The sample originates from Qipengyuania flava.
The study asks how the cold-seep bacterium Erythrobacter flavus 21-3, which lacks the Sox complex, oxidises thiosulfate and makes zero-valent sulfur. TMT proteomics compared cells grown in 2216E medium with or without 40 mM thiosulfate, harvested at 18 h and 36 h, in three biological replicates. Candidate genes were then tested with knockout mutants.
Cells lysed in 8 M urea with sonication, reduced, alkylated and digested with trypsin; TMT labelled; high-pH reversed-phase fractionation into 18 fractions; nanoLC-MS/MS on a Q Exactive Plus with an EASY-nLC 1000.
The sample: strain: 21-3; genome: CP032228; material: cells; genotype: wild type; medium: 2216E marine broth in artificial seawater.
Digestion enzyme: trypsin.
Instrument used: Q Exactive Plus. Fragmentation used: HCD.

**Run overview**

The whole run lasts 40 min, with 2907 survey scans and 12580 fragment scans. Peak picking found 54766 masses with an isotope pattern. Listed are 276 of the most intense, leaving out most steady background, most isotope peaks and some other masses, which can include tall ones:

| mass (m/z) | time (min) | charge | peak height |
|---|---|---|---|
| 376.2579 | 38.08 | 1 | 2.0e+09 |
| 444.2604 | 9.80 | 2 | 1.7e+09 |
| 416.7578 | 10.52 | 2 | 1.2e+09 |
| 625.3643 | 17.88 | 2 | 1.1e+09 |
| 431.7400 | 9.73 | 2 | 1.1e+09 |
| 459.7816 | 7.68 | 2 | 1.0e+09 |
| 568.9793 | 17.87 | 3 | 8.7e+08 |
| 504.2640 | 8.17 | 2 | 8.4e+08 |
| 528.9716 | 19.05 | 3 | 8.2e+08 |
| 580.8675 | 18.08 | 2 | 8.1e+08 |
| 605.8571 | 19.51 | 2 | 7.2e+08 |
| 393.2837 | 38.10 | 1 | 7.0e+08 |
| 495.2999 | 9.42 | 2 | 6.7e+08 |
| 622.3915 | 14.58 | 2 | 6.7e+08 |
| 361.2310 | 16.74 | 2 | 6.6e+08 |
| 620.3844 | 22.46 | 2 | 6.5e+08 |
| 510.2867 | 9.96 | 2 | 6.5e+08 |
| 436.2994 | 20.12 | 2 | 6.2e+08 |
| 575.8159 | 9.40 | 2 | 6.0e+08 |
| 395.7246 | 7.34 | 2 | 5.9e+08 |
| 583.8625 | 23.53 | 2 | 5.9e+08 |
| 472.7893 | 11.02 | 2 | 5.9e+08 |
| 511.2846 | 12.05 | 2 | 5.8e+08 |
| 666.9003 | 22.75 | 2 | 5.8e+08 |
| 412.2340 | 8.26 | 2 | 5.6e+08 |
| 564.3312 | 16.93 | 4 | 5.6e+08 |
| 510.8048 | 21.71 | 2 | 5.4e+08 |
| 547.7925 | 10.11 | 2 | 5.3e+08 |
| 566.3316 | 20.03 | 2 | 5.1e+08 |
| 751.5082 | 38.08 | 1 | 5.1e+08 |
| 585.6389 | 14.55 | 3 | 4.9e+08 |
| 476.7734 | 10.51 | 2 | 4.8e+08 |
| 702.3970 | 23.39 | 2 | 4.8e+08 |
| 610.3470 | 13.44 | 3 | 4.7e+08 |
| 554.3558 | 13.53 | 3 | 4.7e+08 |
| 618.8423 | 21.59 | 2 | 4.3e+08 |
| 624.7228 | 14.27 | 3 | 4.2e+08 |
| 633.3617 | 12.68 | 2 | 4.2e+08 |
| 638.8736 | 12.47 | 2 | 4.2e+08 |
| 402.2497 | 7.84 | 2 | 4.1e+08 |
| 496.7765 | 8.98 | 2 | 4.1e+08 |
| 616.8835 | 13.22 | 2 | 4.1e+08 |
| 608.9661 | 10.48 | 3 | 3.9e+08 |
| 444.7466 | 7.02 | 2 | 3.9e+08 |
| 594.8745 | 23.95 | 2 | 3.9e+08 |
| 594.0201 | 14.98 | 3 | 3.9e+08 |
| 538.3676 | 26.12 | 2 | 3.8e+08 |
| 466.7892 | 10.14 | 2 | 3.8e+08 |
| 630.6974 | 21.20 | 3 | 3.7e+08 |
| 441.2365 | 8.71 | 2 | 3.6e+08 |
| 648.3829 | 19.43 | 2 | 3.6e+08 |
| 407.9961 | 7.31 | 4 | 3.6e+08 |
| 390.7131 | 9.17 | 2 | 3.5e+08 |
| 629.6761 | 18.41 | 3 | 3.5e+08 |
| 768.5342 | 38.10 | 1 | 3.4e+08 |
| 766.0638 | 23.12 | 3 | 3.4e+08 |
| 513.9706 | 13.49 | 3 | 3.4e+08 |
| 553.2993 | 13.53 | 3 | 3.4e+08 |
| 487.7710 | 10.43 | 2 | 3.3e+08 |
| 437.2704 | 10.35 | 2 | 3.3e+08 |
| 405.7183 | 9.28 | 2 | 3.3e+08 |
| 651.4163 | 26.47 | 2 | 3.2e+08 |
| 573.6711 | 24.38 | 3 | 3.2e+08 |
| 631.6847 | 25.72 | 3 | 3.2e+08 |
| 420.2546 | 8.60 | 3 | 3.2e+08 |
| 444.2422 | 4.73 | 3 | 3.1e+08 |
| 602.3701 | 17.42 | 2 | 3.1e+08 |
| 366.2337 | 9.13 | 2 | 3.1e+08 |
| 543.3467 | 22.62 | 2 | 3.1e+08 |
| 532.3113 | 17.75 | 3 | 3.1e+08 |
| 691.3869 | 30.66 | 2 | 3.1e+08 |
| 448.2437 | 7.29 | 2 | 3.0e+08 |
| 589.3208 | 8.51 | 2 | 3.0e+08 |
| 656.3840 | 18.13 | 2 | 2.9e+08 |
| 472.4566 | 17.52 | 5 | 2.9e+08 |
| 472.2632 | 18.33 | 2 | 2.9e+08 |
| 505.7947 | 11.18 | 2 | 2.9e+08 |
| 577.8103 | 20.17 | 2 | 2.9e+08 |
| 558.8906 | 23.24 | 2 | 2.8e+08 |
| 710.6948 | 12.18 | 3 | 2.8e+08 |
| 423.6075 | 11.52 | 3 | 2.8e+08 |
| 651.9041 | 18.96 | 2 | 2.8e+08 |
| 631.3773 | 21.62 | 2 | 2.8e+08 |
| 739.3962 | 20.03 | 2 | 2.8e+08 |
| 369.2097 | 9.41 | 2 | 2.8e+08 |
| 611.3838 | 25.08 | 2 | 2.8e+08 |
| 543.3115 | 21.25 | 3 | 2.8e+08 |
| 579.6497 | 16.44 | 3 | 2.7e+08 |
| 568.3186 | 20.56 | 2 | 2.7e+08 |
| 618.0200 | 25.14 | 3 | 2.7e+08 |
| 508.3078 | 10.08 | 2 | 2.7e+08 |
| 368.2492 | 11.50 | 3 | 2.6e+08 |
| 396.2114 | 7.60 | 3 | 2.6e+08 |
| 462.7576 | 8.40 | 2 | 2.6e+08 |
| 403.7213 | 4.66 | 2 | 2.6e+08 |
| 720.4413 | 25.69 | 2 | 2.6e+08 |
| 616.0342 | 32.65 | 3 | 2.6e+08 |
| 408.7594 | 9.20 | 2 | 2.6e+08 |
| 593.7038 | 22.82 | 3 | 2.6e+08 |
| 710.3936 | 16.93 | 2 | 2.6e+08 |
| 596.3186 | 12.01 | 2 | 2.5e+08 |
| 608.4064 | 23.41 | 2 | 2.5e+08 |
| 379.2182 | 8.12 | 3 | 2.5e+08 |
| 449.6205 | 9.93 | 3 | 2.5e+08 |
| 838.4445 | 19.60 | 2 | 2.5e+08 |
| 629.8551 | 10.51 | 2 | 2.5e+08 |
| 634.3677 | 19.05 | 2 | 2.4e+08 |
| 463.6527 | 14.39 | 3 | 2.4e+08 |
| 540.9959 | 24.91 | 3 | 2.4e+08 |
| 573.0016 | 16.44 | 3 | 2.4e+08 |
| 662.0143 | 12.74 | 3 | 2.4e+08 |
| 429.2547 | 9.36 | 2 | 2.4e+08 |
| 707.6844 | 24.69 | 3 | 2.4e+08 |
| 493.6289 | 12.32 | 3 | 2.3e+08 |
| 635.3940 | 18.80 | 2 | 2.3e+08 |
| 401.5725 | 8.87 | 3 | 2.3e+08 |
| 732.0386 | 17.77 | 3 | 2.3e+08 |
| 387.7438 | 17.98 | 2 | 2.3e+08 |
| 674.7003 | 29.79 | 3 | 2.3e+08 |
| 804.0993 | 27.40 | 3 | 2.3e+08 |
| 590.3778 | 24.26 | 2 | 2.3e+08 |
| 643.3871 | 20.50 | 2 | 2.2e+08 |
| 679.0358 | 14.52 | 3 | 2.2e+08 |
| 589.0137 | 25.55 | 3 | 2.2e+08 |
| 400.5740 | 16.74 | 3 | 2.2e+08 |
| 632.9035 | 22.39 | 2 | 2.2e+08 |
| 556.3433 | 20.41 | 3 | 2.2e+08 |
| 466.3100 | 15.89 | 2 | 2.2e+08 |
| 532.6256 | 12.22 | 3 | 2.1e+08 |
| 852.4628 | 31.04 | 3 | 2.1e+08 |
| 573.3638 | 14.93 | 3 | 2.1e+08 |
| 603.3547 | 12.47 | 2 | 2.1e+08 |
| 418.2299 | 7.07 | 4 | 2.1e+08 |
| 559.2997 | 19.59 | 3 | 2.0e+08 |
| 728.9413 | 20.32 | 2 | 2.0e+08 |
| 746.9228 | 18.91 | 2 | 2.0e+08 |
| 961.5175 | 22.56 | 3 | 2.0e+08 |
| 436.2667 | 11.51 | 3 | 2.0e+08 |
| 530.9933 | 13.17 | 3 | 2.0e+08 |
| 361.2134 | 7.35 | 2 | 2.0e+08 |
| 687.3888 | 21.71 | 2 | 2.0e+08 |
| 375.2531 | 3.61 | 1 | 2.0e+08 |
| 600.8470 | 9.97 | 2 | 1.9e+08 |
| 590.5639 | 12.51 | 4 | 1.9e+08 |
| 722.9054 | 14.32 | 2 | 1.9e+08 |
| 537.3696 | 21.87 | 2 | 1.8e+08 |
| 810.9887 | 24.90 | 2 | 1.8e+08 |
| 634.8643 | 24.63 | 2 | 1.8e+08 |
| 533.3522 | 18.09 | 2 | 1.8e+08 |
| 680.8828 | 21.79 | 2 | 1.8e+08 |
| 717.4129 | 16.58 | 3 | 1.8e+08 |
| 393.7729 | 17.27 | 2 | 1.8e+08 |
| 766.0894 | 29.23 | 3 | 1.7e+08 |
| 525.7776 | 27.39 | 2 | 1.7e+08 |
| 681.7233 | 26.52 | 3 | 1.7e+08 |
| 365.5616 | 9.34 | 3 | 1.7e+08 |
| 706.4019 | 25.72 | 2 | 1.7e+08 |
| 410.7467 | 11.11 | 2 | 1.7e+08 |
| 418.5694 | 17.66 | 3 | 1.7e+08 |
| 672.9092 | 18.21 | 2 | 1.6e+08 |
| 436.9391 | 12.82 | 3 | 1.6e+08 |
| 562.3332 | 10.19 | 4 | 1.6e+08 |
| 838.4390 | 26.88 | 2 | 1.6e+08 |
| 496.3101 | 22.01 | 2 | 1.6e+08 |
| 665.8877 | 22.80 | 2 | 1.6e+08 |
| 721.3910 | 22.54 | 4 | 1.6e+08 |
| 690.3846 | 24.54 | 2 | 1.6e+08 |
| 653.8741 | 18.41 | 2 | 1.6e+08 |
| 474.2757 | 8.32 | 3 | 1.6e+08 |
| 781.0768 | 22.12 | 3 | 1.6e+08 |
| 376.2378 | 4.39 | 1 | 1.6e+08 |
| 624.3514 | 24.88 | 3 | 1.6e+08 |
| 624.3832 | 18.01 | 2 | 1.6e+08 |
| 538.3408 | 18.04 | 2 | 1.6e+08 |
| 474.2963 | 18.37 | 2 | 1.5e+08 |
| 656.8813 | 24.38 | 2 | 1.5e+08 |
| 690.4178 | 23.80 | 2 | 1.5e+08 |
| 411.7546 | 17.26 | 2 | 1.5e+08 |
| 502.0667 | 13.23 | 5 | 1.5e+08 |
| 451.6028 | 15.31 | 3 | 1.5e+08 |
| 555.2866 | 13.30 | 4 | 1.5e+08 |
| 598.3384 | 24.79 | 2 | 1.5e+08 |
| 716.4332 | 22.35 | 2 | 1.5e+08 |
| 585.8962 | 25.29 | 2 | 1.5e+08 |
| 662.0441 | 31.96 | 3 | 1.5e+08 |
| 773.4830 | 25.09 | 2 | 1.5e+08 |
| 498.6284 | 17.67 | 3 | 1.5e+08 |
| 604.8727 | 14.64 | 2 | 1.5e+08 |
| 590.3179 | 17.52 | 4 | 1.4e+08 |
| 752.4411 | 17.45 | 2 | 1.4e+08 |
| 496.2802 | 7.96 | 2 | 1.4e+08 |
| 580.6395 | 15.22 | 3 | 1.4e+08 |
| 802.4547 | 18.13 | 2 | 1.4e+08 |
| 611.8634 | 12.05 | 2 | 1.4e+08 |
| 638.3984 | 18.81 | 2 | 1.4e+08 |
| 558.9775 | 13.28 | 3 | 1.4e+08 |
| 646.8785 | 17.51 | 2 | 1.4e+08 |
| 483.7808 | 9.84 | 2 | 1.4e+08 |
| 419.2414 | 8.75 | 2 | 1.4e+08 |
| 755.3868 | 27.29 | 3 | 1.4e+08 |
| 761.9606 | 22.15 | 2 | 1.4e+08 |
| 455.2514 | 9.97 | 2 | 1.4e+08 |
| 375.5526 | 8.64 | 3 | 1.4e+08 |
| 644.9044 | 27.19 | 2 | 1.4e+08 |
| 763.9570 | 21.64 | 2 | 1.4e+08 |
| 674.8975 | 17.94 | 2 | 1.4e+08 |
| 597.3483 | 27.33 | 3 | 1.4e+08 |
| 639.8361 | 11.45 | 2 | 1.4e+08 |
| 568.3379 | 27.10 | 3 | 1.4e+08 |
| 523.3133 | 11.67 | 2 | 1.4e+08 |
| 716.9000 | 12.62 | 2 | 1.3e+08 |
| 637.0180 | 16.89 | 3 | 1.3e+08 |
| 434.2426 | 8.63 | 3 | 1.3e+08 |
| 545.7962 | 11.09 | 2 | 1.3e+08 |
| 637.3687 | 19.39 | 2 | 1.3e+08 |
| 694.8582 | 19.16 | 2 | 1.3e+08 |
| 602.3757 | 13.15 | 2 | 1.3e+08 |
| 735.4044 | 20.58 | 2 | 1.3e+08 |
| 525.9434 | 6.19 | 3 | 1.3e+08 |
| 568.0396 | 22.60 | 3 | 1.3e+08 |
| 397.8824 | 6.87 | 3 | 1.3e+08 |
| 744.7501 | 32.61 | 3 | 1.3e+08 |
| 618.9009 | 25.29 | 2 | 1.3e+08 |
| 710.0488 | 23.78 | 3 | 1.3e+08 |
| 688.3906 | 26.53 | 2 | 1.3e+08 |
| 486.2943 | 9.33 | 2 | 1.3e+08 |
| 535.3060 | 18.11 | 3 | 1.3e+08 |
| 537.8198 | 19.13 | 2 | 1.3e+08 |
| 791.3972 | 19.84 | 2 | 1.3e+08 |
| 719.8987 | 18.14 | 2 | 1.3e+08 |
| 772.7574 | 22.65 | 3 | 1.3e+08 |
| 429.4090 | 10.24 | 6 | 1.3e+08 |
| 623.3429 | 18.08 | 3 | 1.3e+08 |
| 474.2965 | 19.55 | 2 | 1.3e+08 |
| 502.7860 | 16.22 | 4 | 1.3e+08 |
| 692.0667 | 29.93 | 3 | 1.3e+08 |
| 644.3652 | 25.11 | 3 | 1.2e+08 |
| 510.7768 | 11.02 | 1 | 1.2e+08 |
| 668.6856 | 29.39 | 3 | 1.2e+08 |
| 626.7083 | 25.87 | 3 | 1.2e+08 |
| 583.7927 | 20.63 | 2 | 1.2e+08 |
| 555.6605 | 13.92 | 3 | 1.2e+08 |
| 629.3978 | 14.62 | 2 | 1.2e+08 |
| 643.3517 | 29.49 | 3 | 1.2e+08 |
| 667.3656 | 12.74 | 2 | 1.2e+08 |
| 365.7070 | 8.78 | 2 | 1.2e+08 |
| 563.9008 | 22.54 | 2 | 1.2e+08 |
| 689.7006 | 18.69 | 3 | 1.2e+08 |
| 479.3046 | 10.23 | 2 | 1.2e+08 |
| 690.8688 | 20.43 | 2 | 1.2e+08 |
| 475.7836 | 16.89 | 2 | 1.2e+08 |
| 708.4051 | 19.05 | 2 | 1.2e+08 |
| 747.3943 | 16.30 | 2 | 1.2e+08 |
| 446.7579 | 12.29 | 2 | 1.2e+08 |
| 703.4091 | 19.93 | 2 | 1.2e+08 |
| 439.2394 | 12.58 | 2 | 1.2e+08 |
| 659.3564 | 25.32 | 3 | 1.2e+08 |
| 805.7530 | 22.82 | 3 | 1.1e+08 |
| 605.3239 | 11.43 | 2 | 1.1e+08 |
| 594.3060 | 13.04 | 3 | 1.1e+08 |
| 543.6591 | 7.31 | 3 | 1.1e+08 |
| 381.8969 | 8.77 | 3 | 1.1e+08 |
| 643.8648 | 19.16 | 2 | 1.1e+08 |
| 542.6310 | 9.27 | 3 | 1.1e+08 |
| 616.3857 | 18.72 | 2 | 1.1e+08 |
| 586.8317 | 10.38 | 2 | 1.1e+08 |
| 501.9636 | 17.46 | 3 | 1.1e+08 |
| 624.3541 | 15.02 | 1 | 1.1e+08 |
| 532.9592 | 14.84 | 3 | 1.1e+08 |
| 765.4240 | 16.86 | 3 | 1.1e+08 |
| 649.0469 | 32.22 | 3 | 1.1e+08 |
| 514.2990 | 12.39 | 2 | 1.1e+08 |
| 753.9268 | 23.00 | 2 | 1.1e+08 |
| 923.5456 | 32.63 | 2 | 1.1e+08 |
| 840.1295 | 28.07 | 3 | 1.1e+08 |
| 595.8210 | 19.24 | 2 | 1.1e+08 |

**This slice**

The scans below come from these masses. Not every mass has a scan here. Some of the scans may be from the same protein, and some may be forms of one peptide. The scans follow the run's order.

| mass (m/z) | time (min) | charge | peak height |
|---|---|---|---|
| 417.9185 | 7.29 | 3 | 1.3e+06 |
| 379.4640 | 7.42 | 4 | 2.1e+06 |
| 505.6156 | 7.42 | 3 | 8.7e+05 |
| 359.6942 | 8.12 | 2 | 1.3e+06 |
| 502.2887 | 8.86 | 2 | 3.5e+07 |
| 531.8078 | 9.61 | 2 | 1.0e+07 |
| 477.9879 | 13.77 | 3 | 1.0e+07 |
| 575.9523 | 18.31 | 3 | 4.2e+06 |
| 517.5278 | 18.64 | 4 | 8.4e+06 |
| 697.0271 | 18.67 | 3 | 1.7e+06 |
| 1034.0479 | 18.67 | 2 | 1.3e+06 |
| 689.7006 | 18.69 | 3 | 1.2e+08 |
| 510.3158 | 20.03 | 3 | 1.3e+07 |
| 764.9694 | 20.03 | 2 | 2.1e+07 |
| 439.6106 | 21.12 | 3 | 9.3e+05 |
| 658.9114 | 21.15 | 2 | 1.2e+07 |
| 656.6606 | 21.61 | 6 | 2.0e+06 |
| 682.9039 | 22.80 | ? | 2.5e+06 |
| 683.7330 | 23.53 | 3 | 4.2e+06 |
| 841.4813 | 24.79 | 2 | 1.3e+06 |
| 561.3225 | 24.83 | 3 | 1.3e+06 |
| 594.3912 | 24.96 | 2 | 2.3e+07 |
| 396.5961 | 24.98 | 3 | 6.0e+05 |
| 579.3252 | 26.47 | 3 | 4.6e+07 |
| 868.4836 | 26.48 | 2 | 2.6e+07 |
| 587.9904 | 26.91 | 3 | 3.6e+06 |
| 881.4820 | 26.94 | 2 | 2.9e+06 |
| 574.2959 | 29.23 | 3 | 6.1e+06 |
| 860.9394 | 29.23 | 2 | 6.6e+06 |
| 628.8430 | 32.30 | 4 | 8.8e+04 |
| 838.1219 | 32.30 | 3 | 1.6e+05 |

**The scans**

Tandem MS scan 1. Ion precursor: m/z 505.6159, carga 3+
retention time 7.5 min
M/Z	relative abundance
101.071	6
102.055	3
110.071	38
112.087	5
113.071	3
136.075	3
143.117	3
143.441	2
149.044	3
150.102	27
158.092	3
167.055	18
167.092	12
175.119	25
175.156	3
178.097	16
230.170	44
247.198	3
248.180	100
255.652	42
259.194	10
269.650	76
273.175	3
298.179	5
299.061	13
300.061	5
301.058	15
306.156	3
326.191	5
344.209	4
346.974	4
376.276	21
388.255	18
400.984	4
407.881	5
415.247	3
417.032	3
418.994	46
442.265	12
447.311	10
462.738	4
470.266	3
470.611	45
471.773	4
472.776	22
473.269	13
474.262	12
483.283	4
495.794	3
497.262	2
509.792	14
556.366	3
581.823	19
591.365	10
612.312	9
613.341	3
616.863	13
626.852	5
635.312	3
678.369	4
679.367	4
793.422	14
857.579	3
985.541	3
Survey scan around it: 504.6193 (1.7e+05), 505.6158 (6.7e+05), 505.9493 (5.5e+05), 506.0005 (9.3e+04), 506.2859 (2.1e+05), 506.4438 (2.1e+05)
Peak annotations: 376.28 (y1 +K(tmt)), 447.31 (y2 +A), 591.37 (y4 +GS), 793.42 (y6 +SD), 344.21 (b1 +(tmt)-N), 269.65 (b2^2 +H(cam)), 326.19 (b3^2 +L), 462.74 (b6^2 +ASD), 110.07 (immonium H), 230.17 (intact tag)
Plausible peptides: {"(tmt)-NH(cam)LASDGSAK(tmt)": "90%"}
Source protein: Response receiver domain-containing protein (D0Y83_01760, A0A5P6N877, Qipengyuania flava)

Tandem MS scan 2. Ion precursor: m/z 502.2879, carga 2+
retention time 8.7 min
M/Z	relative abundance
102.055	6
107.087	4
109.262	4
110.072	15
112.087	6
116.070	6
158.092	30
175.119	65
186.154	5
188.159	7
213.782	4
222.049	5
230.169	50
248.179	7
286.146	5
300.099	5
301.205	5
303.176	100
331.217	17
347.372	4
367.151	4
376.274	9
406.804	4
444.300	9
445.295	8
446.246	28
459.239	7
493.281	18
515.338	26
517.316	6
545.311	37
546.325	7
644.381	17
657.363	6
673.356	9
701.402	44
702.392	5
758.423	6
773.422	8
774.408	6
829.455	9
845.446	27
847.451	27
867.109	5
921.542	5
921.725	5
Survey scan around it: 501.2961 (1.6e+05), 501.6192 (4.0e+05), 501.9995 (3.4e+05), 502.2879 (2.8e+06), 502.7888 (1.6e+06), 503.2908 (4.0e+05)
Peak annotations: 175.12 (y1 +R), 303.18 (y3 +GA), 673.36 (y7), 331.22 (b1 +(tmt)-T), 444.30 (b2 +L), 515.34 (b3 +A), 701.40 (b5 +AD), 758.42 (b6 +G), 829.46 (b7 +A), 158.09 (y1-NH3), 286.15 (y3-NH3), 493.28 (precursor-H2O^2), 112.09 (immonium R-NH3), 230.17 (intact tag)
Plausible peptides: {"(tmt)-TLAADGAR": "70%"}
Source protein: DUF995 domain-containing protein (D0Y83_04310, A0A5P6NBN0, Qipengyuania flava), if the peptide is right

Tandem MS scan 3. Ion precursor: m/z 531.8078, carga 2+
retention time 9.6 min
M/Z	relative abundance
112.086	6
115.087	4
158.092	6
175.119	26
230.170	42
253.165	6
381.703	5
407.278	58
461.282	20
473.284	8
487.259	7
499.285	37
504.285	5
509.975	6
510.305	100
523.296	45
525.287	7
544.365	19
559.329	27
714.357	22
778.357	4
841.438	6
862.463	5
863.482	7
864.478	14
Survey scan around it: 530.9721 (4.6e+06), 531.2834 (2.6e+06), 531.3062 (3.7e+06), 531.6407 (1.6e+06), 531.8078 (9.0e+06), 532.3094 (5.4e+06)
Peak annotations: nothing assigned
Plausible peptides: unidentified

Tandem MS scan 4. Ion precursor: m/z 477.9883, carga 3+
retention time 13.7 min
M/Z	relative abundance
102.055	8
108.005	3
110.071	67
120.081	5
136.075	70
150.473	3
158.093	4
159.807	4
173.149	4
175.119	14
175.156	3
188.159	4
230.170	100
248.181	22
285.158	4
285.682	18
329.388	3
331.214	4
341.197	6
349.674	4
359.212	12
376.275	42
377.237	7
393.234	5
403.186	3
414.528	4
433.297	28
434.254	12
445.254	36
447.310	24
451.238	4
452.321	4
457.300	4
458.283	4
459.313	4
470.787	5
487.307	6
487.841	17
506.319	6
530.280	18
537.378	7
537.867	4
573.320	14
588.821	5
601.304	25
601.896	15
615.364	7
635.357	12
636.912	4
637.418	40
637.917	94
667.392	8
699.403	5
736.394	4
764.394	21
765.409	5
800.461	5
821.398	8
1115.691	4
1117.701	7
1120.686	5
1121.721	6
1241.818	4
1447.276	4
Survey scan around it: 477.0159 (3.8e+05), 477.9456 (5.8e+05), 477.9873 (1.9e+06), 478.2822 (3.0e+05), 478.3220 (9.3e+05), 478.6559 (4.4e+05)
Peak annotations: 376.28 (y1 +K(tmt)), 452.32 (y4^2 +GIK(tmt)), 487.84 (y5^2 +A), 537.38 (y6^2 +V), 359.21 (b1 +(tmt)-E), 458.28 (b2 +V), 331.21 (a1), 102.06 (immonium E), 230.17 (intact tag)
Plausible peptides: {"(tmt)-EVAGIK(tmt)K(tmt)": "65%"}
Source protein: Phosphopantetheine adenylyltransferase (coaD, A0A222EUV7, Qipengyuania flava), if the peptide is right

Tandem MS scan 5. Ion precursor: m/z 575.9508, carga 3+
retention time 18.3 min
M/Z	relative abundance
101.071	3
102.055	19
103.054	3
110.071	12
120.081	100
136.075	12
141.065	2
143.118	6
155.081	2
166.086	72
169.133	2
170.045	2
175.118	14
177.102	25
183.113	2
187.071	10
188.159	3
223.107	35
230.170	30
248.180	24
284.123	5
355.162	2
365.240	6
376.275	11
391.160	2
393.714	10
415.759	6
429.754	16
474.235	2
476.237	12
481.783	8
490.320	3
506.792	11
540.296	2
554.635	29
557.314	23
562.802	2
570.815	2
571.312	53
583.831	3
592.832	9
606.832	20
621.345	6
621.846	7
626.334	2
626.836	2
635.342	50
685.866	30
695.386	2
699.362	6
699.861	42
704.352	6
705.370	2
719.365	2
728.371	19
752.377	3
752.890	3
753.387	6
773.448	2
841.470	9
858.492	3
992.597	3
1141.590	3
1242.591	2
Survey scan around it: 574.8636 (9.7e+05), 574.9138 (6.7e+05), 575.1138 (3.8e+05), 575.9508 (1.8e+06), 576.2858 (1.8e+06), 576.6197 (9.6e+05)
Peak annotations: nothing assigned
Plausible peptides: not identified

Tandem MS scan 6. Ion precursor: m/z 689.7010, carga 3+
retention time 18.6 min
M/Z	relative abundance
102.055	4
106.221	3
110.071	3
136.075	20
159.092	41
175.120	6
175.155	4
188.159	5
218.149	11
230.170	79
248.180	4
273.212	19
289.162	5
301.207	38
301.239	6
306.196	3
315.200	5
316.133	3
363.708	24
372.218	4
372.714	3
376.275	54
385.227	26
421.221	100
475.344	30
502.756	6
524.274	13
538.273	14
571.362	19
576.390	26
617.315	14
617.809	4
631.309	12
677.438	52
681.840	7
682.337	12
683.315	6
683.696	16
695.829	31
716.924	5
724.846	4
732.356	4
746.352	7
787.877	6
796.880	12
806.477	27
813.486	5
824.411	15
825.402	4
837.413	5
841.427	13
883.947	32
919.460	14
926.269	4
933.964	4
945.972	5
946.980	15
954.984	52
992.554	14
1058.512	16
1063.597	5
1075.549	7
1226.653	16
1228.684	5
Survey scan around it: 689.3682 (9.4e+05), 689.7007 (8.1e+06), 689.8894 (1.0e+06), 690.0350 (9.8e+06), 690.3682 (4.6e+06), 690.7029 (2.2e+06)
Peak annotations: 376.28 (y1 +K(tmt)), 475.34 (y2 +V), 576.39 (y3 +T), 677.44 (y4 +T), 806.48 (y5 +E), 992.55 (y6 +W), 1063.60 (y7 +A), 1226.65 (y8 +Y), 883.95 (y13^2), 301.21 (b1 +(tmt)-A), 306.20 (b4^2 +PGR), 363.71 (b5^2 +D), 841.43 (b6 +D), 421.22 (b6^2), 502.76 (b7^2 +Y), 1075.55 (b8 +A), 538.27 (b8^2), 631.31 (b9^2 +W), 695.83 (b10^2 +E), 746.35 (b11^2 +T), 796.88 (b12^2 +T), 824.41 (b6-NH3), 1058.51 (b8-NH3), 787.88 (b12-H2O^2), 837.41 (b13-H2O^2), 273.21 (a1), 683.70 (precursor-H2O^3), 102.06 (immonium E), 136.08 (immonium Y), 159.09 (immonium W), 230.17 (intact tag)
Plausible peptides: {"(tmt)-APGRDDYAWETTVK(tmt)": "99%"}
Source protein: MBL fold metallo-hydrolase (D0Y83_15240, A0A5P6NGZ2, Qipengyuania flava)

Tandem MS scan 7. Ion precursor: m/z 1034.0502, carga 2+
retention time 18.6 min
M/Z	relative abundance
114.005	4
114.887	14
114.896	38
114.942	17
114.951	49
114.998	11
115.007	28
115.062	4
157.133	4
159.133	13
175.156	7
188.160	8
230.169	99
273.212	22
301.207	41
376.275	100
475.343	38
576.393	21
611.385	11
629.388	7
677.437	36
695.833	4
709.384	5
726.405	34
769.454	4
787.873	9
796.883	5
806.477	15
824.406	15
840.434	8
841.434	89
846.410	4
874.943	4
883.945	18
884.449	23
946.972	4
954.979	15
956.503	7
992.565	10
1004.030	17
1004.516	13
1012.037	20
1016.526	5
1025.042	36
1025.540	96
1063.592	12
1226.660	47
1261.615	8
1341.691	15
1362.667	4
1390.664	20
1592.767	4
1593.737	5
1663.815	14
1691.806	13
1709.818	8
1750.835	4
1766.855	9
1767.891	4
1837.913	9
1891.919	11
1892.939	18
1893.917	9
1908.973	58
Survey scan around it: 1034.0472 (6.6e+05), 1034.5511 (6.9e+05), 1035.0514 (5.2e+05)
The same neutral mass as scan 6, in a different charge state and at about the same time. Recurring here: scan 6's y2, y3, y4, y5, y6, y7, y8 and y13^2.
Peak annotations: 376.28 (y1 +K(tmt)), 475.34 (y2 +V), 576.39 (y3 +T), 677.44 (y4 +T), 806.48 (y5 +E), 992.57 (y6 +W), 1063.59 (y7 +A), 1226.66 (y8 +Y), 1341.69 (y9 +D), 883.95 (y13^2), 301.21 (b1 +(tmt)-A), 611.39 (b4 +PGR), 726.41 (b5 +D), 841.43 (b6 +D), 1004.52 (b7 +Y), 1261.62 (b9 +AW), 1390.66 (b10 +E), 695.83 (b10^2), 1592.77 (b12 +TT), 796.88 (b12^2), 1691.81 (b13 +V), 846.41 (b13^2), 874.94 (y13-H2O^2), 709.38 (b5-NH3), 824.41 (b6-NH3), 787.87 (b12-H2O^2), 273.21 (a1), 1362.67 (a10), 1663.82 (a13), 1025.04 (precursor-H2O^2), 1025.54 (precursor-NH3^2), 230.17 (intact tag), 884.45 (y13^2 iso1)
Plausible peptides: {"(tmt)-APGRDDYAWETTVK(tmt)": "99%"}
Source protein: MBL fold metallo-hydrolase (D0Y83_15240, A0A5P6NGZ2, Qipengyuania flava)

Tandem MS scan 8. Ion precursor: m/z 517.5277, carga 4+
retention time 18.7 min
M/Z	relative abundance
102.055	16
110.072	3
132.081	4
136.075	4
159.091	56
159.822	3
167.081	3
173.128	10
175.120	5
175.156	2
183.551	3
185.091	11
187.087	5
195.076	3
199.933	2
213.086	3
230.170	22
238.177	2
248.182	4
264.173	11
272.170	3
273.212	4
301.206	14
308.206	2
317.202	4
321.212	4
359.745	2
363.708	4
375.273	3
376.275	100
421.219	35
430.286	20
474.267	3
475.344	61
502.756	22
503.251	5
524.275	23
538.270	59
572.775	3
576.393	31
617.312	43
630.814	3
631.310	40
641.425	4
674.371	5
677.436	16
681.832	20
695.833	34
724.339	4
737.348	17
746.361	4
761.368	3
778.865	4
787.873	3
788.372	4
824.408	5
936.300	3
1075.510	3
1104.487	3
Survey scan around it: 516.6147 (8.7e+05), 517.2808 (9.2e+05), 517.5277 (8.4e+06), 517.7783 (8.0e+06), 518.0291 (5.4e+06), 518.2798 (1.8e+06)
The same neutral mass as scan 6, at another charge and at about the same time. Recurring here: that scan's b8^2, b9^2, b10^2, b11^2, y1, y2, y3 and y4.
Peak annotations: 376.28 (y1 +K(tmt)), 475.34 (y2 +V), 238.18 (y2^2), 576.39 (y3 +T), 677.44 (y4 +T), 301.21 (b1 +(tmt)-A), 363.71 (b5^2), 421.22 (b6^2 +D), 502.76 (b7^2 +Y), 538.27 (b8^2 +A), 631.31 (b9^2 +W), 695.83 (b10^2 +E), 746.36 (b11^2 +T), 824.41 (b6-NH3), 737.35 (b11-H2O^2), 787.87 (b12-H2O^2), 788.37 (b12-NH3^2), 273.21 (a1), 102.06 (immonium E), 136.08 (immonium Y), 159.09 (immonium W), 230.17 (intact tag)
Plausible peptides: {"(tmt)-APGRDDYAWETTVK(tmt)": "99%"}
Source protein: MBL fold metallo-hydrolase (D0Y83_15240, A0A5P6NGZ2, Qipengyuania flava)

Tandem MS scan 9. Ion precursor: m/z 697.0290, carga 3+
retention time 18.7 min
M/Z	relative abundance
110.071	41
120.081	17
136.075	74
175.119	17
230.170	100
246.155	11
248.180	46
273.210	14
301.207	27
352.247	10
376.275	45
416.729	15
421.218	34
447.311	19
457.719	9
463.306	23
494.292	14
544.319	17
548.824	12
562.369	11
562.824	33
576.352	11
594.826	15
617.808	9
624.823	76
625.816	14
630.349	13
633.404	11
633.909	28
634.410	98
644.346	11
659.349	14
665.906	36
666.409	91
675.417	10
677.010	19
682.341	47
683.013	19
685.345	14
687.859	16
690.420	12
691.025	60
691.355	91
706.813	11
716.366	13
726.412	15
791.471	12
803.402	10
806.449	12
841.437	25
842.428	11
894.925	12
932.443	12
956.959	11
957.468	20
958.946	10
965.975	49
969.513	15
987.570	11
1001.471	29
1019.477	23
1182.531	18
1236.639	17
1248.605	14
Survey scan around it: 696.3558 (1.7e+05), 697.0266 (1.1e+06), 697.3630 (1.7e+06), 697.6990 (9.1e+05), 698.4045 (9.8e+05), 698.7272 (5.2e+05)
Peak annotations: nothing assigned
Plausible peptides: unassigned

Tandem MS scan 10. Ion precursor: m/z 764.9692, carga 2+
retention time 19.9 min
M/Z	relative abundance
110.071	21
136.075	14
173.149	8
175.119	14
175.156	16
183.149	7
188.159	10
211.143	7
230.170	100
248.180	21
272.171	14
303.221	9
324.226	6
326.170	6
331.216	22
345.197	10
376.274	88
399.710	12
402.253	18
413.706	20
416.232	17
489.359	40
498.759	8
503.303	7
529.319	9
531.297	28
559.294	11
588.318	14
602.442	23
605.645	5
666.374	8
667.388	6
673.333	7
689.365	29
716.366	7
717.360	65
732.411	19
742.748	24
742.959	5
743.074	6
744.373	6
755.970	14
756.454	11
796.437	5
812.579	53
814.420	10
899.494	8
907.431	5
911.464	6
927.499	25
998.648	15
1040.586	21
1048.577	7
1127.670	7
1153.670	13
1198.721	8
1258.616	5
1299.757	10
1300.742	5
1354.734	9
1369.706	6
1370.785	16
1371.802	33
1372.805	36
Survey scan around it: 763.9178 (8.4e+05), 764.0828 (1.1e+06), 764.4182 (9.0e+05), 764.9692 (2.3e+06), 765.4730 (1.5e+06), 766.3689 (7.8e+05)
Peak annotations: 376.27 (y1 +K(tmt)), 489.36 (y2 +I), 602.44 (y3 +I), 812.58 (y5 +PI), 998.65 (y7 +GE), 1127.67 (y8 +E), 1198.72 (y9 +A), 331.22 (b1 +(tmt)-T), 402.25 (b2 +A), 531.30 (b3 +E), 588.32 (b4 +G), 717.36 (b5 +E), 814.42 (b6 +P), 927.50 (b7 +I), 1040.59 (b8 +I), 1153.67 (b9 +I), 303.22 (a1), 503.30 (a3), 689.37 (a5), 755.97 (precursor-H2O^2), 756.45 (precursor-NH3^2), 183.15 (PI-CO internal), 211.14 (PI internal), 324.23 (PII internal), 230.17 (intact tag)
Plausible peptides: {"(tmt)-TAEGEPIIIK(tmt)": "99%"}
Source protein: Polyhydroxyalkanoate synthesis repressor PhaR (phaR, A0A5P6NCD6, Qipengyuania flava)
Probably mixed in: (tmt)-GELHC(cam)IGATTLDEYQK(tmt) (3+), giving 416.23 (b2), 529.32 (b3), 666.37 (b4), 796.44 (y4), 911.46 (y5)

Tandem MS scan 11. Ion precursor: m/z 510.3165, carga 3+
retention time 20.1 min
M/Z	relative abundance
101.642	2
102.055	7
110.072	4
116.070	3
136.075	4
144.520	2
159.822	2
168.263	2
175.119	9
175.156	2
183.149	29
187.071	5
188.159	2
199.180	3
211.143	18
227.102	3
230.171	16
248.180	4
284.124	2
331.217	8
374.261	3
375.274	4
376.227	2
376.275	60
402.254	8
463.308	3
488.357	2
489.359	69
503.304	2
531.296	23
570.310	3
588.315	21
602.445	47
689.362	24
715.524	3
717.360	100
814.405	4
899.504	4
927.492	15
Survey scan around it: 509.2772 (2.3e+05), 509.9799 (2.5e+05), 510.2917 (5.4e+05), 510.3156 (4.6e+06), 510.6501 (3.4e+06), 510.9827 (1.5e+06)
The same neutral mass as scan 10, at another charge and at about the same time. The peaks in common include that scan's b3, b4, b5, b6, b7, y1, y2 and y3.
Peak annotations: 376.28 (y1 +K(tmt)), 489.36 (y2 +I), 602.45 (y3 +I), 715.52 (y4 +I), 331.22 (b1 +(tmt)-T), 402.25 (b2 +A), 531.30 (b3 +E), 588.32 (b4 +G), 717.36 (b5 +E), 814.41 (b6 +P), 927.49 (b7 +I), 570.31 (b4-H2O), 374.26 (a2), 503.30 (a3), 689.36 (a5), 899.50 (a7), 183.15 (PI-CO internal), 187.07 (EG internal), 211.14 (PI internal), 227.10 (EP internal), 284.12 (GEP internal), 102.06 (immonium E), 230.17 (intact tag)
Plausible peptides: {"(tmt)-TAEGEPIIIK(tmt)": "99%"}
Source protein: Polyhydroxyalkanoate synthesis repressor PhaR (phaR, A0A5P6NCD6, Qipengyuania flava)

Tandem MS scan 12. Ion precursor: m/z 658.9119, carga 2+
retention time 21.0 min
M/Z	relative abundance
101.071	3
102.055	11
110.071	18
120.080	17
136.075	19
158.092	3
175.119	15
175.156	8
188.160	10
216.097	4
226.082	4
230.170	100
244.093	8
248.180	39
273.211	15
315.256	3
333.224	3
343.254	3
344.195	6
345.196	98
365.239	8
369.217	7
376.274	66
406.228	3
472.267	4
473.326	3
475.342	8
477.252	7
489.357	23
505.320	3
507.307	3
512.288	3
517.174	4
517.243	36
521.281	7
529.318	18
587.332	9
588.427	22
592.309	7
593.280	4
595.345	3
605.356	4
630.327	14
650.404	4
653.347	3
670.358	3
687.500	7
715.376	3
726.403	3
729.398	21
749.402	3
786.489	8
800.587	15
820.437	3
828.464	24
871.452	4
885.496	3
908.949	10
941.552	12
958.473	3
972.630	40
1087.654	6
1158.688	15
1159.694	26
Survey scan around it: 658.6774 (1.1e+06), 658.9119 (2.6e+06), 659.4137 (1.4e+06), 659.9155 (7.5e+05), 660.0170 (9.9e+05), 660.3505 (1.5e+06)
Peak annotations: 376.27 (y1 +K(tmt)), 489.36 (y2 +I), 588.43 (y3 +V), 687.50 (y4 +V), 800.59 (y5 +L), 972.63 (y7 +GD), 345.20 (b1 +(tmt)-N(deam)), 517.24 (b3 +GD), 630.33 (b4 +L), 729.40 (b5 +V), 828.46 (b6 +V), 941.55 (b7 +I), 650.40 (precursor-NH3^2), 230.17 (intact tag)
Plausible peptides: {"(tmt)-N(deam)GDLVVIK(tmt)": "99%"}
Source protein: Response receiver domain-containing protein (D0Y83_01760, A0A5P6N877, Qipengyuania flava)

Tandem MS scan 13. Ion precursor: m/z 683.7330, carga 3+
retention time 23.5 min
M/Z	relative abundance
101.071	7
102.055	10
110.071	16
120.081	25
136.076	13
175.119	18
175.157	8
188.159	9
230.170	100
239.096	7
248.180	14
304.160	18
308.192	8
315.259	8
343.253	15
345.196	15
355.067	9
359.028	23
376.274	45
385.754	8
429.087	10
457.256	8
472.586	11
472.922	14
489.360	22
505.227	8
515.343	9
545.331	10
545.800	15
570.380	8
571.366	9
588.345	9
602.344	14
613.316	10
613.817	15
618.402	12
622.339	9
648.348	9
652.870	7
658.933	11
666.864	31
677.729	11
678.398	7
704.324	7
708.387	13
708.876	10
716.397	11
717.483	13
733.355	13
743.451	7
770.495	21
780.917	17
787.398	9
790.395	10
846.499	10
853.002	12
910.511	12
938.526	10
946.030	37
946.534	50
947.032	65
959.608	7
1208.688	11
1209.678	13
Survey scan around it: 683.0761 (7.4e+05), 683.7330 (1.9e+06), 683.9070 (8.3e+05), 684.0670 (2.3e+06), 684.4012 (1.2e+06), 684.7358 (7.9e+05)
Peak annotations: 376.27 (y1 +K(tmt)), 489.36 (y2 +L), 618.40 (y3 +E), 658.93 (y7^2), 853.00 (y10^2 +C(cam)VE), 345.20 (b1 +(tmt)-D), 505.23 (b2 +C(cam)), 545.80 (b5^2 +VEK(tmt)), 602.34 (b6^2 +L), 666.86 (b7^2 +E), 716.40 (b8^2 +V), 780.92 (b9^2 +E), 677.73 (precursor-H2O^3), 102.06 (immonium E), 230.17 (intact tag)
Plausible peptides: {"(tmt)-DC(cam)VEK(tmt)LEVELK(tmt)": "99%"}
Source protein: Serine acetyltransferase (D0Y83_13740, A0A5P6NDR9, Qipengyuania flava)

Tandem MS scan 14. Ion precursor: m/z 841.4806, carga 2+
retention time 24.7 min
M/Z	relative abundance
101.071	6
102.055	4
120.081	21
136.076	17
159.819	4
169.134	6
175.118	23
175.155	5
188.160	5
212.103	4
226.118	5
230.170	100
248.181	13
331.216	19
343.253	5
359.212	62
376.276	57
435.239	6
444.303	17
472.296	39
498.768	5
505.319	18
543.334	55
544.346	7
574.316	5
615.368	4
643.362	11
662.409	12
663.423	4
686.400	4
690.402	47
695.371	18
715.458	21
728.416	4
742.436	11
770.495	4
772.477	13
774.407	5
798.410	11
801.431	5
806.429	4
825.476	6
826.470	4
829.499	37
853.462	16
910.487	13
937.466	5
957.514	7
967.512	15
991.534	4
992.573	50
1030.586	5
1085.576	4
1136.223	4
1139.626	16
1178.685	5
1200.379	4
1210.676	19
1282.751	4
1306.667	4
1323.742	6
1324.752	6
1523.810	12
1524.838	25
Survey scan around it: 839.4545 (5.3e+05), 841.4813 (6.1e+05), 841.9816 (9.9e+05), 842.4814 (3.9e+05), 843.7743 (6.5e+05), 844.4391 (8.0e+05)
Peak annotations: 376.28 (y1 +K(tmt)), 505.32 (y2 +E), 715.46 (y4 +PI), 772.48 (y5 +G), 829.50 (y6 +G), 992.57 (y7 +Y), 1139.63 (y8 +F), 1210.68 (y9 +A), 1323.74 (y10 +I), 359.21 (b1 +(tmt)-E), 472.30 (b2 +I), 543.33 (b3 +A), 690.40 (b4 +F), 853.46 (b5 +Y), 910.49 (b6 +G), 967.51 (b7 +G), 331.22 (a1), 444.30 (a2), 662.41 (a4), 825.48 (a5), 212.10 (GGP internal), 102.06 (immonium E), 120.08 (immonium F), 136.08 (immonium Y), 230.17 (intact tag), 1324.75 (y10 iso1)
Plausible peptides: {"(tmt)-EIAFYGGPIEK(tmt)": "99%"}
Source protein: Phosphopantetheine adenylyltransferase (coaD, A0A222EUV7, Qipengyuania flava)

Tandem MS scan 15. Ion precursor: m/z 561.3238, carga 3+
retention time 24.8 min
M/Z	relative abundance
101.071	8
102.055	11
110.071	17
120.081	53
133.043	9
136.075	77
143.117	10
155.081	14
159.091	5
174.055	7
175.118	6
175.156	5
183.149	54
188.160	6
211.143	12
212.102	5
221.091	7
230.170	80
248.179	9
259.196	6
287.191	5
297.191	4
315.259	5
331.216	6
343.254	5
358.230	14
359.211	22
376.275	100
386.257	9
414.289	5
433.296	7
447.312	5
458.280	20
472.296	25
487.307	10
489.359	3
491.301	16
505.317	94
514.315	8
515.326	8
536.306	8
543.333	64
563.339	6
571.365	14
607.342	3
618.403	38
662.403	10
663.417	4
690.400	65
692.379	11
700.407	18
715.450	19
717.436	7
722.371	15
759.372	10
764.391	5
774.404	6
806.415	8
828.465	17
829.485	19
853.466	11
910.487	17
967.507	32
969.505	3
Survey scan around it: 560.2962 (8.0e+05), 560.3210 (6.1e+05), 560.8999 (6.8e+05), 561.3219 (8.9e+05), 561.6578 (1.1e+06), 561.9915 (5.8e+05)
The same neutral mass as scan 14, at another charge and at about the same time. The peaks in common include scan 14's b3, b4, b5, b6, b7, y1, y2 and y4.
Peak annotations: 376.28 (y1 +K(tmt)), 505.32 (y2 +E), 618.40 (y3 +I), 715.45 (y4 +P), 358.23 (y4^2), 359.21 (b1 +(tmt)-E), 472.30 (b2 +I), 543.33 (b3 +A), 690.40 (b4 +F), 853.47 (b5 +Y), 910.49 (b6 +G), 967.51 (b7 +G), 487.31 (y2-H2O), 331.22 (a1), 662.40 (a4), 155.08 (GP internal), 183.15 (PI-CO internal), 211.14 (PI internal), 212.10 (GGP internal), 221.09 (YG internal), 102.06 (immonium E), 120.08 (immonium F), 136.08 (immonium Y), 230.17 (intact tag)
Plausible peptides: {"(tmt)-EIAFYGGPIEK(tmt)": "99%"}
Source protein: Phosphopantetheine adenylyltransferase (coaD, A0A222EUV7, Qipengyuania flava)

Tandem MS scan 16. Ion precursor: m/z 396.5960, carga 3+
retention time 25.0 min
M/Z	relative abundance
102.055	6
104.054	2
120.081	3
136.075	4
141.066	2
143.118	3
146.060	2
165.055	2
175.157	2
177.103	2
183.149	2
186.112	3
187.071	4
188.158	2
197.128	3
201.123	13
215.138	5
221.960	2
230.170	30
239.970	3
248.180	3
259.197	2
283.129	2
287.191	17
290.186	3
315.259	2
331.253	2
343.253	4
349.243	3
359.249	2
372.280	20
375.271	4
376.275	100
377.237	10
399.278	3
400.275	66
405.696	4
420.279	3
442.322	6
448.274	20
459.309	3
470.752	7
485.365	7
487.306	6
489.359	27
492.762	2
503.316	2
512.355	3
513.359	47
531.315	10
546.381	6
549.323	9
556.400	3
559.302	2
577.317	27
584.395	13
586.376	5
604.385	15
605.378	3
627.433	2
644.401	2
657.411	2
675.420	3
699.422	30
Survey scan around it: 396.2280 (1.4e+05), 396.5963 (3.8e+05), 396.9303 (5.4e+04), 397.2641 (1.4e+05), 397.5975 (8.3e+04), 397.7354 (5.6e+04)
Peak annotations: 376.28 (y1 +K(tmt)), 489.36 (y2 +L), 604.39 (y3 +D), 675.42 (y4 +A), 287.19 (b1 +(tmt)-G), 400.28 (b2 +I), 513.36 (b3 +L), 584.40 (b4 +A), 699.42 (b5 +D), 359.25 (y1-NH3), 586.38 (y3-H2O), 657.41 (y4-H2O), 259.20 (a1), 372.28 (a2), 485.37 (a3), 556.40 (a4), 187.07 (AD internal), 230.17 (intact tag)
Plausible peptides: {"(tmt)-GILADLK(tmt)": "99%"}
Source protein: Ribose-5-phosphate isomerase C-terminal domain-containing protein (D0Y83_15180, A0A5P6NGX9, Qipengyuania flava)

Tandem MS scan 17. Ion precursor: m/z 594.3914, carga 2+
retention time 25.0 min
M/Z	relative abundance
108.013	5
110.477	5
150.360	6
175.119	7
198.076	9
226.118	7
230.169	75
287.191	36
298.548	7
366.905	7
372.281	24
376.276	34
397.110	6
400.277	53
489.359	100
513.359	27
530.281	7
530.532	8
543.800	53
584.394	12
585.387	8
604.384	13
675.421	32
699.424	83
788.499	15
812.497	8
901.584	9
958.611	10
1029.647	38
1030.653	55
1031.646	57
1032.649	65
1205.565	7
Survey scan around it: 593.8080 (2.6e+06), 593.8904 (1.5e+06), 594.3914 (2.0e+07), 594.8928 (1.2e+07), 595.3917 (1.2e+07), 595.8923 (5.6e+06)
Same neutral mass as scan 16, at another charge and at about the same time. The peaks in common include scan 16's b2, b3, b4, b5, y1, y2, y3 and y4.
Peak annotations: 376.28 (y1 +K(tmt)), 489.36 (y2 +L), 604.38 (y3 +D), 675.42 (y4 +A), 788.50 (y5 +L), 901.58 (y6 +I), 287.19 (b1 +(tmt)-G), 400.28 (b2 +I), 513.36 (b3 +L), 584.39 (b4 +A), 699.42 (b5 +D), 812.50 (b6 +L), 372.28 (a2), 585.39 (precursor-H2O^2), 230.17 (intact tag)
Plausible peptides: {"(tmt)-GILADLK(tmt)": "99%"}
Source protein: Ribose-5-phosphate isomerase C-terminal domain-containing protein (D0Y83_15180, A0A5P6NGX9, Qipengyuania flava)

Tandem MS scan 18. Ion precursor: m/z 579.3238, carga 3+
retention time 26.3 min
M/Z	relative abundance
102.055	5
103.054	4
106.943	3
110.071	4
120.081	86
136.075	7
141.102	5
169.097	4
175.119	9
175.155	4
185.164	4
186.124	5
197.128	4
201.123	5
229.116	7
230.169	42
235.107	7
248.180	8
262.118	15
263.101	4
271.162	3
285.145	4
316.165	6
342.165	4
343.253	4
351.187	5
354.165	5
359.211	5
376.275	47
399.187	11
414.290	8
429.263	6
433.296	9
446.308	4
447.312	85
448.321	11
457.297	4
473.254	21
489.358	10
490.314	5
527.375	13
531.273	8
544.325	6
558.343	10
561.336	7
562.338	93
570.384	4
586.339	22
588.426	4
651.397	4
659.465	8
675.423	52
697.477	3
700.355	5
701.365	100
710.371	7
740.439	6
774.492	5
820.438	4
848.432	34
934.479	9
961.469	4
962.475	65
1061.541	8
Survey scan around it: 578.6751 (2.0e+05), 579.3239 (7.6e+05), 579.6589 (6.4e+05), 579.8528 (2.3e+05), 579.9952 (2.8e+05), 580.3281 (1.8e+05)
Peak annotations: 376.28 (y1 +K(tmt)), 447.31 (y2 +A), 562.34 (y3 +D), 675.42 (y4 +L), 774.49 (y5 +V), 359.21 (b1 +(tmt)-E), 473.25 (b2 +N), 586.34 (b3 +I), 701.37 (b4 +D), 848.43 (b5 +F), 962.48 (b6 +N), 1061.54 (b7 +V), 544.33 (y3-H2O), 558.34 (a3), 820.44 (a5), 934.48 (a6), 201.12 (ID-CO internal), 229.12 (ID internal), 235.11 (DF-CO internal), 262.12 (FN internal), 263.10 (DF internal), 102.06 (immonium E), 120.08 (immonium F), 230.17 (intact tag)
Plausible peptides: {"(tmt)-ENIDFNVLDAK(tmt)": "99%"}
Source protein: Polyhydroxyalkanoate synthesis repressor PhaR (phaR, A0A5P6NCD6, Qipengyuania flava)

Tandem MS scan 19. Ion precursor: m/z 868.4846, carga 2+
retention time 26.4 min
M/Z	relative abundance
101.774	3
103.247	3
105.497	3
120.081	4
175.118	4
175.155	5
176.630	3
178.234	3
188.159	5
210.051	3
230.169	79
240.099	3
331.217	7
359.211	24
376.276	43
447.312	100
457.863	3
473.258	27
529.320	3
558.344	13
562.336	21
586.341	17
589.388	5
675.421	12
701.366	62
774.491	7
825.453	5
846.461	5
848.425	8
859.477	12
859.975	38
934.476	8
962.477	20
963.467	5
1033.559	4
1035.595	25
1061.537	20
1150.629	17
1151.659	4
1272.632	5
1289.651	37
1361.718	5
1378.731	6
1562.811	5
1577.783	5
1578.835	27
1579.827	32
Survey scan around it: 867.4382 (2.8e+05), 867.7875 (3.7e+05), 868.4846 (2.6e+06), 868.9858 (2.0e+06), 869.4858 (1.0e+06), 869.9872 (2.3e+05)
The same neutral mass as scan 18, at another charge and at about the same time. Shared peaks include that scan's b5, b6, b7, y1, y2, y3, y4 and y5.
Peak annotations: 376.28 (y1 +K(tmt)), 447.31 (y2 +A), 562.34 (y3 +D), 675.42 (y4 +L), 774.49 (y5 +V), 1035.60 (y7 +FN), 1150.63 (y8 +D), 359.21 (b1 +(tmt)-E), 473.26 (b2 +N), 586.34 (b3 +I), 701.37 (b4 +D), 848.43 (b5 +F), 962.48 (b6 +N), 1061.54 (b7 +V), 1289.65 (b9 +LD), 1272.63 (b9-NH3), 331.22 (a1), 558.34 (a3), 934.48 (a6), 859.48 (precursor-H2O^2), 859.98 (precursor-NH3^2), 120.08 (immonium F), 230.17 (intact tag)
Plausible peptides: {"(tmt)-ENIDFNVLDAK(tmt)": "99%"}
Source protein: Polyhydroxyalkanoate synthesis repressor PhaR (phaR, A0A5P6NCD6, Qipengyuania flava)

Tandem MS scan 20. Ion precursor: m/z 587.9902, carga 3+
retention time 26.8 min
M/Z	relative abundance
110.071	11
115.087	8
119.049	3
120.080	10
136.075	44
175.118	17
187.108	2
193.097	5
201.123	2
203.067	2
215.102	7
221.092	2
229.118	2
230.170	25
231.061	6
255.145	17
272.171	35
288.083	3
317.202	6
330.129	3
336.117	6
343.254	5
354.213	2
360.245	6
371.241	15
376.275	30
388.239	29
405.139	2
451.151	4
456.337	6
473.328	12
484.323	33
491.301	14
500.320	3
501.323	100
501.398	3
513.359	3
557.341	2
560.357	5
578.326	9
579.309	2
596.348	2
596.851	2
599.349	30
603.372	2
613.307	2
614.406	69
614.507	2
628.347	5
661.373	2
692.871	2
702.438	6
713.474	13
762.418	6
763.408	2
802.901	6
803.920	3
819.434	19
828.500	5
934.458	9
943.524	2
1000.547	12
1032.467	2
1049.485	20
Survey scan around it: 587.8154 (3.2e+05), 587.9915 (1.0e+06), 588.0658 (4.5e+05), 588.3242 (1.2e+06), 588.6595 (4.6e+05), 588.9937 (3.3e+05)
Peak annotations: 175.12 (y1 +R), 272.17 (y2 +P), 371.24 (y3 +V), 484.32 (y4 +L), 599.35 (y5 +D), 762.42 (y6 +Y), 819.43 (y7 +G), 934.46 (y8 +D), 1049.49 (y9 +D), 317.20 (b1 +(tmt)-S), 388.24 (b2 +A), 501.32 (b3 +L), 614.41 (b4 +I), 713.47 (b5 +V), 828.50 (b6 +D), 943.52 (b7 +D), 1000.55 (b8 +G), 255.15 (y2-NH3), 354.21 (y3-NH3), 1032.47 (y9-NH3), 360.25 (a2), 473.33 (a3), 187.11 (VD-CO internal), 193.10 (GY-CO internal), 201.12 (DL-CO internal), 203.07 (DD-CO internal), 215.10 (VD internal), 221.09 (GY internal), 229.12 (DL internal), 231.06 (DD internal), 288.08 (DDG internal), 330.13 (VDD internal), 336.12 (DGY internal), 136.08 (immonium Y), 230.17 (intact tag)
Plausible peptides: {"(tmt)-SALIVDDGYDLVPR": "99%"}
Source protein: Response receiver domain-containing protein (D0Y83_01760, A0A5P6N877, Qipengyuania flava)

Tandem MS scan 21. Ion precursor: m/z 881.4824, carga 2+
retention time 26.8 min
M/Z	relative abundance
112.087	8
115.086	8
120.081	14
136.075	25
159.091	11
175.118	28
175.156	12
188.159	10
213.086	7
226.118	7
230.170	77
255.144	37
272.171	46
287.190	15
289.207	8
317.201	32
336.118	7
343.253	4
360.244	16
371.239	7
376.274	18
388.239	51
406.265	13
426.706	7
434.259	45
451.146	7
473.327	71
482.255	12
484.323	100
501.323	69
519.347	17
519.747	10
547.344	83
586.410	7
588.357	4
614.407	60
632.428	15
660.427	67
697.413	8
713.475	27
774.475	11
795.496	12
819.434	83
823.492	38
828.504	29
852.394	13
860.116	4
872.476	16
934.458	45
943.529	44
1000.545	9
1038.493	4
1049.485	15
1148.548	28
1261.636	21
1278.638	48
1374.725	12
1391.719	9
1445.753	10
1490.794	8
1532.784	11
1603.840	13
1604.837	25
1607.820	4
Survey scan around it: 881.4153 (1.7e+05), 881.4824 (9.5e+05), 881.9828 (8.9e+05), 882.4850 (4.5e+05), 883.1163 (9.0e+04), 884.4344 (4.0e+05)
Same neutral mass as scan 20, in a different charge state and at about the same time. The peaks in common include scan 20's b8, y1, y2, y3, y4, y7, y8 and y9.
Peak annotations: 175.12 (y1 +R), 272.17 (y2 +P), 371.24 (y3 +V), 484.32 (y4 +L), 819.43 (y7 +GYD), 934.46 (y8 +D), 1049.49 (y9 +D), 1148.55 (y10 +V), 1261.64 (y11 +I), 1374.73 (y12 +L), 1445.75 (y13 +A), 317.20 (b1 +(tmt)-S), 388.24 (b2 +A), 501.32 (b3 +L), 614.41 (b4 +I), 713.48 (b5 +V), 828.50 (b6 +D), 943.53 (b7 +D), 1000.55 (b8 +G), 1278.64 (b10 +YD), 1391.72 (b11 +L), 1490.79 (b12 +V), 255.14 (y2-NH3), 289.21 (a1), 360.24 (a2), 473.33 (a3), 586.41 (a4), 872.48 (precursor-H2O^2), 336.12 (DGY internal), 451.15 (DDGY internal), 112.09 (immonium R-NH3), 136.08 (immonium Y), 230.17 (intact tag)
Plausible peptides: {"(tmt)-SALIVDDGYDLVPR": "99%"}
Source protein: Response receiver domain-containing protein (D0Y83_01760, A0A5P6N877, Qipengyuania flava)

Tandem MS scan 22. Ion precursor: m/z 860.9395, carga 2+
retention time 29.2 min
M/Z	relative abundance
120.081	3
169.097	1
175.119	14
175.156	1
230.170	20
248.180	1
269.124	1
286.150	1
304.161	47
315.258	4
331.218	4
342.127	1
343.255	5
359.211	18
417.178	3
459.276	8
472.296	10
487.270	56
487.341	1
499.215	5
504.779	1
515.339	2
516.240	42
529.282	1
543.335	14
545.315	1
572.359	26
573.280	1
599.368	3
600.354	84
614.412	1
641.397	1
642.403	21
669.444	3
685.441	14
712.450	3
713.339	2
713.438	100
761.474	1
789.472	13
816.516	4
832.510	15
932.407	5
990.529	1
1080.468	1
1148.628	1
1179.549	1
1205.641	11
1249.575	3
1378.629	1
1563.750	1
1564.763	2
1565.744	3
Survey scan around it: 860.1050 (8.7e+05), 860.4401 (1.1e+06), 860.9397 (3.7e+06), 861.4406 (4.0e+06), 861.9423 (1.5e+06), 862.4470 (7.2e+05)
Peak annotations: 175.12 (y1 +R), 304.16 (y2 +E), 516.24 (y4 +PD), 932.41 (y8), 1249.58 (y11 +AVF), 1378.63 (y12 +E), 343.26 (b1 +(tmt)-L), 472.30 (b2 +E), 543.34 (b3 +A), 642.40 (b4 +V), 789.47 (b5 +F), 1205.64 (b9), 286.15 (y2-H2O), 499.22 (y4-NH3), 315.26 (a1), 515.34 (a3), 614.41 (a4), 761.47 (a5), 342.13 (PDE internal), 417.18 (PGFD internal), 120.08 (immonium F), 230.17 (intact tag)
Plausible peptides: {"(tmt)-LEAVFPGFDPDER": "99%"}
Source protein: Response receiver domain-containing protein (D0Y83_01760, A0A5P6N877, Qipengyuania flava)

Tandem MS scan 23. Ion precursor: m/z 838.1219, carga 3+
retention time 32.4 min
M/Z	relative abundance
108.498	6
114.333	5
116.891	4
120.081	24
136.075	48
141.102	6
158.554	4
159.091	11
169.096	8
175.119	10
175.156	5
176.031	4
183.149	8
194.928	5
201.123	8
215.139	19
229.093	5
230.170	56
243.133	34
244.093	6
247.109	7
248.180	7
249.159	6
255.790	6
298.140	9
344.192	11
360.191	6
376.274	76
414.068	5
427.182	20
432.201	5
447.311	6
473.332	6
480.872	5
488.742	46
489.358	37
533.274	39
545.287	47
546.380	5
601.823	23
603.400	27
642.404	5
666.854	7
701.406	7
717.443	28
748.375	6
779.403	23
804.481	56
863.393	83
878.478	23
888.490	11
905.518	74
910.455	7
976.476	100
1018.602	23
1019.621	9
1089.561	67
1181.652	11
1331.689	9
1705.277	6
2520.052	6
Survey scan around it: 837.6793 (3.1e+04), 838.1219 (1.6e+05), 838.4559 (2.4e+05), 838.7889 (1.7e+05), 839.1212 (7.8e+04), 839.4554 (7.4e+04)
Peak annotations: 376.27 (y1 +K(tmt)), 489.36 (y2 +L), 603.40 (y3 +N), 717.44 (y4 +N), 804.48 (y5 +S), 905.52 (y6 +T), 1018.60 (y7 +I), 1181.65 (y8 +Y), 533.27 (b3 +(tmt)-TSN(deam)), 748.38 (b6 +GSA), 863.39 (b7 +D), 976.48 (b8 +L), 1089.56 (b9 +I), 1331.69 (b11 +IE), 888.49 (y6-NH3), 215.14 (IT internal), 229.09 (NN internal), 243.13 (IE internal), 136.08 (immonium Y), 230.17 (intact tag)
Plausible peptides: {"(tmt)-TSN(deam)GSADLIIEYITSNNLK(tmt)": "95%"}
Source protein: MBL fold metallo-hydrolase (D0Y83_15240, A0A5P6NGZ2, Qipengyuania flava)

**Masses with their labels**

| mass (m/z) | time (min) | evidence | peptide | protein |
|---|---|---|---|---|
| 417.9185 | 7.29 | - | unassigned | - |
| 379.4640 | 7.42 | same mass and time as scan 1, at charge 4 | (tmt)-NH(cam)LASDGSAK(tmt) | Response receiver domain-containing protein (A0A5P6N877) |
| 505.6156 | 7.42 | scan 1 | (tmt)-NH(cam)LASDGSAK(tmt) | Response receiver domain-containing protein (A0A5P6N877) |
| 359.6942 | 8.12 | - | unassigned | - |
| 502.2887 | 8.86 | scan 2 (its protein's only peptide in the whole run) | (tmt)-TLAADGAR (uncertain) | DUF995 domain-containing protein (A0A5P6NBN0), if the peptide is right (rests on one peptide) |
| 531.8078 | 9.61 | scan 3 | unassigned | - |
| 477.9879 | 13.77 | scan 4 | (tmt)-EVAGIK(tmt)K(tmt) (uncertain) | coaD, if the peptide is right |
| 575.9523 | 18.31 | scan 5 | unassigned | - |
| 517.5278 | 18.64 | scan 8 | (tmt)-APGRDDYAWETTVK(tmt) | MBL fold metallo-hydrolase (A0A5P6NGZ2) |
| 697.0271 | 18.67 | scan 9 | unassigned | - |
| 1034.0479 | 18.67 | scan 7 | (tmt)-APGRDDYAWETTVK(tmt) | MBL fold metallo-hydrolase (A0A5P6NGZ2) |
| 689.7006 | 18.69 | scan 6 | (tmt)-APGRDDYAWETTVK(tmt) | MBL fold metallo-hydrolase (A0A5P6NGZ2) |
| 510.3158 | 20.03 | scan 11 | (tmt)-TAEGEPIIIK(tmt) | phaR |
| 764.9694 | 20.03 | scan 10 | (tmt)-TAEGEPIIIK(tmt) | phaR |
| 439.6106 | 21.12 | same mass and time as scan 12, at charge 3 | (tmt)-N(deam)GDLVVIK(tmt) | Response receiver domain-containing protein (A0A5P6N877) |
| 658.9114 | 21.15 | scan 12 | (tmt)-N(deam)GDLVVIK(tmt) | Response receiver domain-containing protein (A0A5P6N877) |
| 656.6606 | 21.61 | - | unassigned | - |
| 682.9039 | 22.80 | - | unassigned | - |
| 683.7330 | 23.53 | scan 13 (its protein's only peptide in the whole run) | (tmt)-DC(cam)VEK(tmt)LEVELK(tmt) | Serine acetyltransferase (A0A5P6NDR9) (rests on one peptide) |
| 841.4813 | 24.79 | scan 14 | (tmt)-EIAFYGGPIEK(tmt) | coaD |
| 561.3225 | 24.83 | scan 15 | (tmt)-EIAFYGGPIEK(tmt) | coaD |
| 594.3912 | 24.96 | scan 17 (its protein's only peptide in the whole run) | (tmt)-GILADLK(tmt) | Ribose-5-phosphate isomerase C-terminal domain-containing protein (A0A5P6NGX9) (rests on one peptide) |
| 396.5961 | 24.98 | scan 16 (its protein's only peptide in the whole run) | (tmt)-GILADLK(tmt) | Ribose-5-phosphate isomerase C-terminal domain-containing protein (A0A5P6NGX9) (rests on one peptide) |
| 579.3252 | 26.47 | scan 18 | (tmt)-ENIDFNVLDAK(tmt) | phaR |
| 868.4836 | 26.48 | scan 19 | (tmt)-ENIDFNVLDAK(tmt) | phaR |
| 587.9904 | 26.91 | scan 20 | (tmt)-SALIVDDGYDLVPR | Response receiver domain-containing protein (A0A5P6N877) |
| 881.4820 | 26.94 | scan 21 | (tmt)-SALIVDDGYDLVPR | Response receiver domain-containing protein (A0A5P6N877) |
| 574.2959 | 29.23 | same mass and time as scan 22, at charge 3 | (tmt)-LEAVFPGFDPDER | Response receiver domain-containing protein (A0A5P6N877) |
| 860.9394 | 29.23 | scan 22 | (tmt)-LEAVFPGFDPDER | Response receiver domain-containing protein (A0A5P6N877) |
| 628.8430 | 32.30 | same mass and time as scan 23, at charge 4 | (tmt)-TSN(deam)GSADLIIEYITSNNLK(tmt) | MBL fold metallo-hydrolase (A0A5P6NGZ2) |
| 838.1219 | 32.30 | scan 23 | (tmt)-TSN(deam)GSADLIIEYITSNNLK(tmt) | MBL fold metallo-hydrolase (A0A5P6NGZ2) |

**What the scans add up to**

- Scans 1, 12, 20, 21 and 22: 4 peptides of Response receiver domain-containing protein (D0Y83_01760, A0A5P6N877, Qipengyuania flava). These scans cover residues 14-27, 51-63, 443-452 and 498-505 of its 637 residues.
- Scans 6, 7, 8 and 23: 2 peptides of MBL fold metallo-hydrolase (D0Y83_15240, A0A5P6NGZ2, Qipengyuania flava). These scans cover residues 66-84 and 230-243 of its 309 residues.
- Scans 10, 11, 18 and 19: 2 peptides of Polyhydroxyalkanoate synthesis repressor PhaR (phaR, A0A5P6NCD6, Qipengyuania flava). These scans cover residues 5-14 and 41-51 of its 183 residues.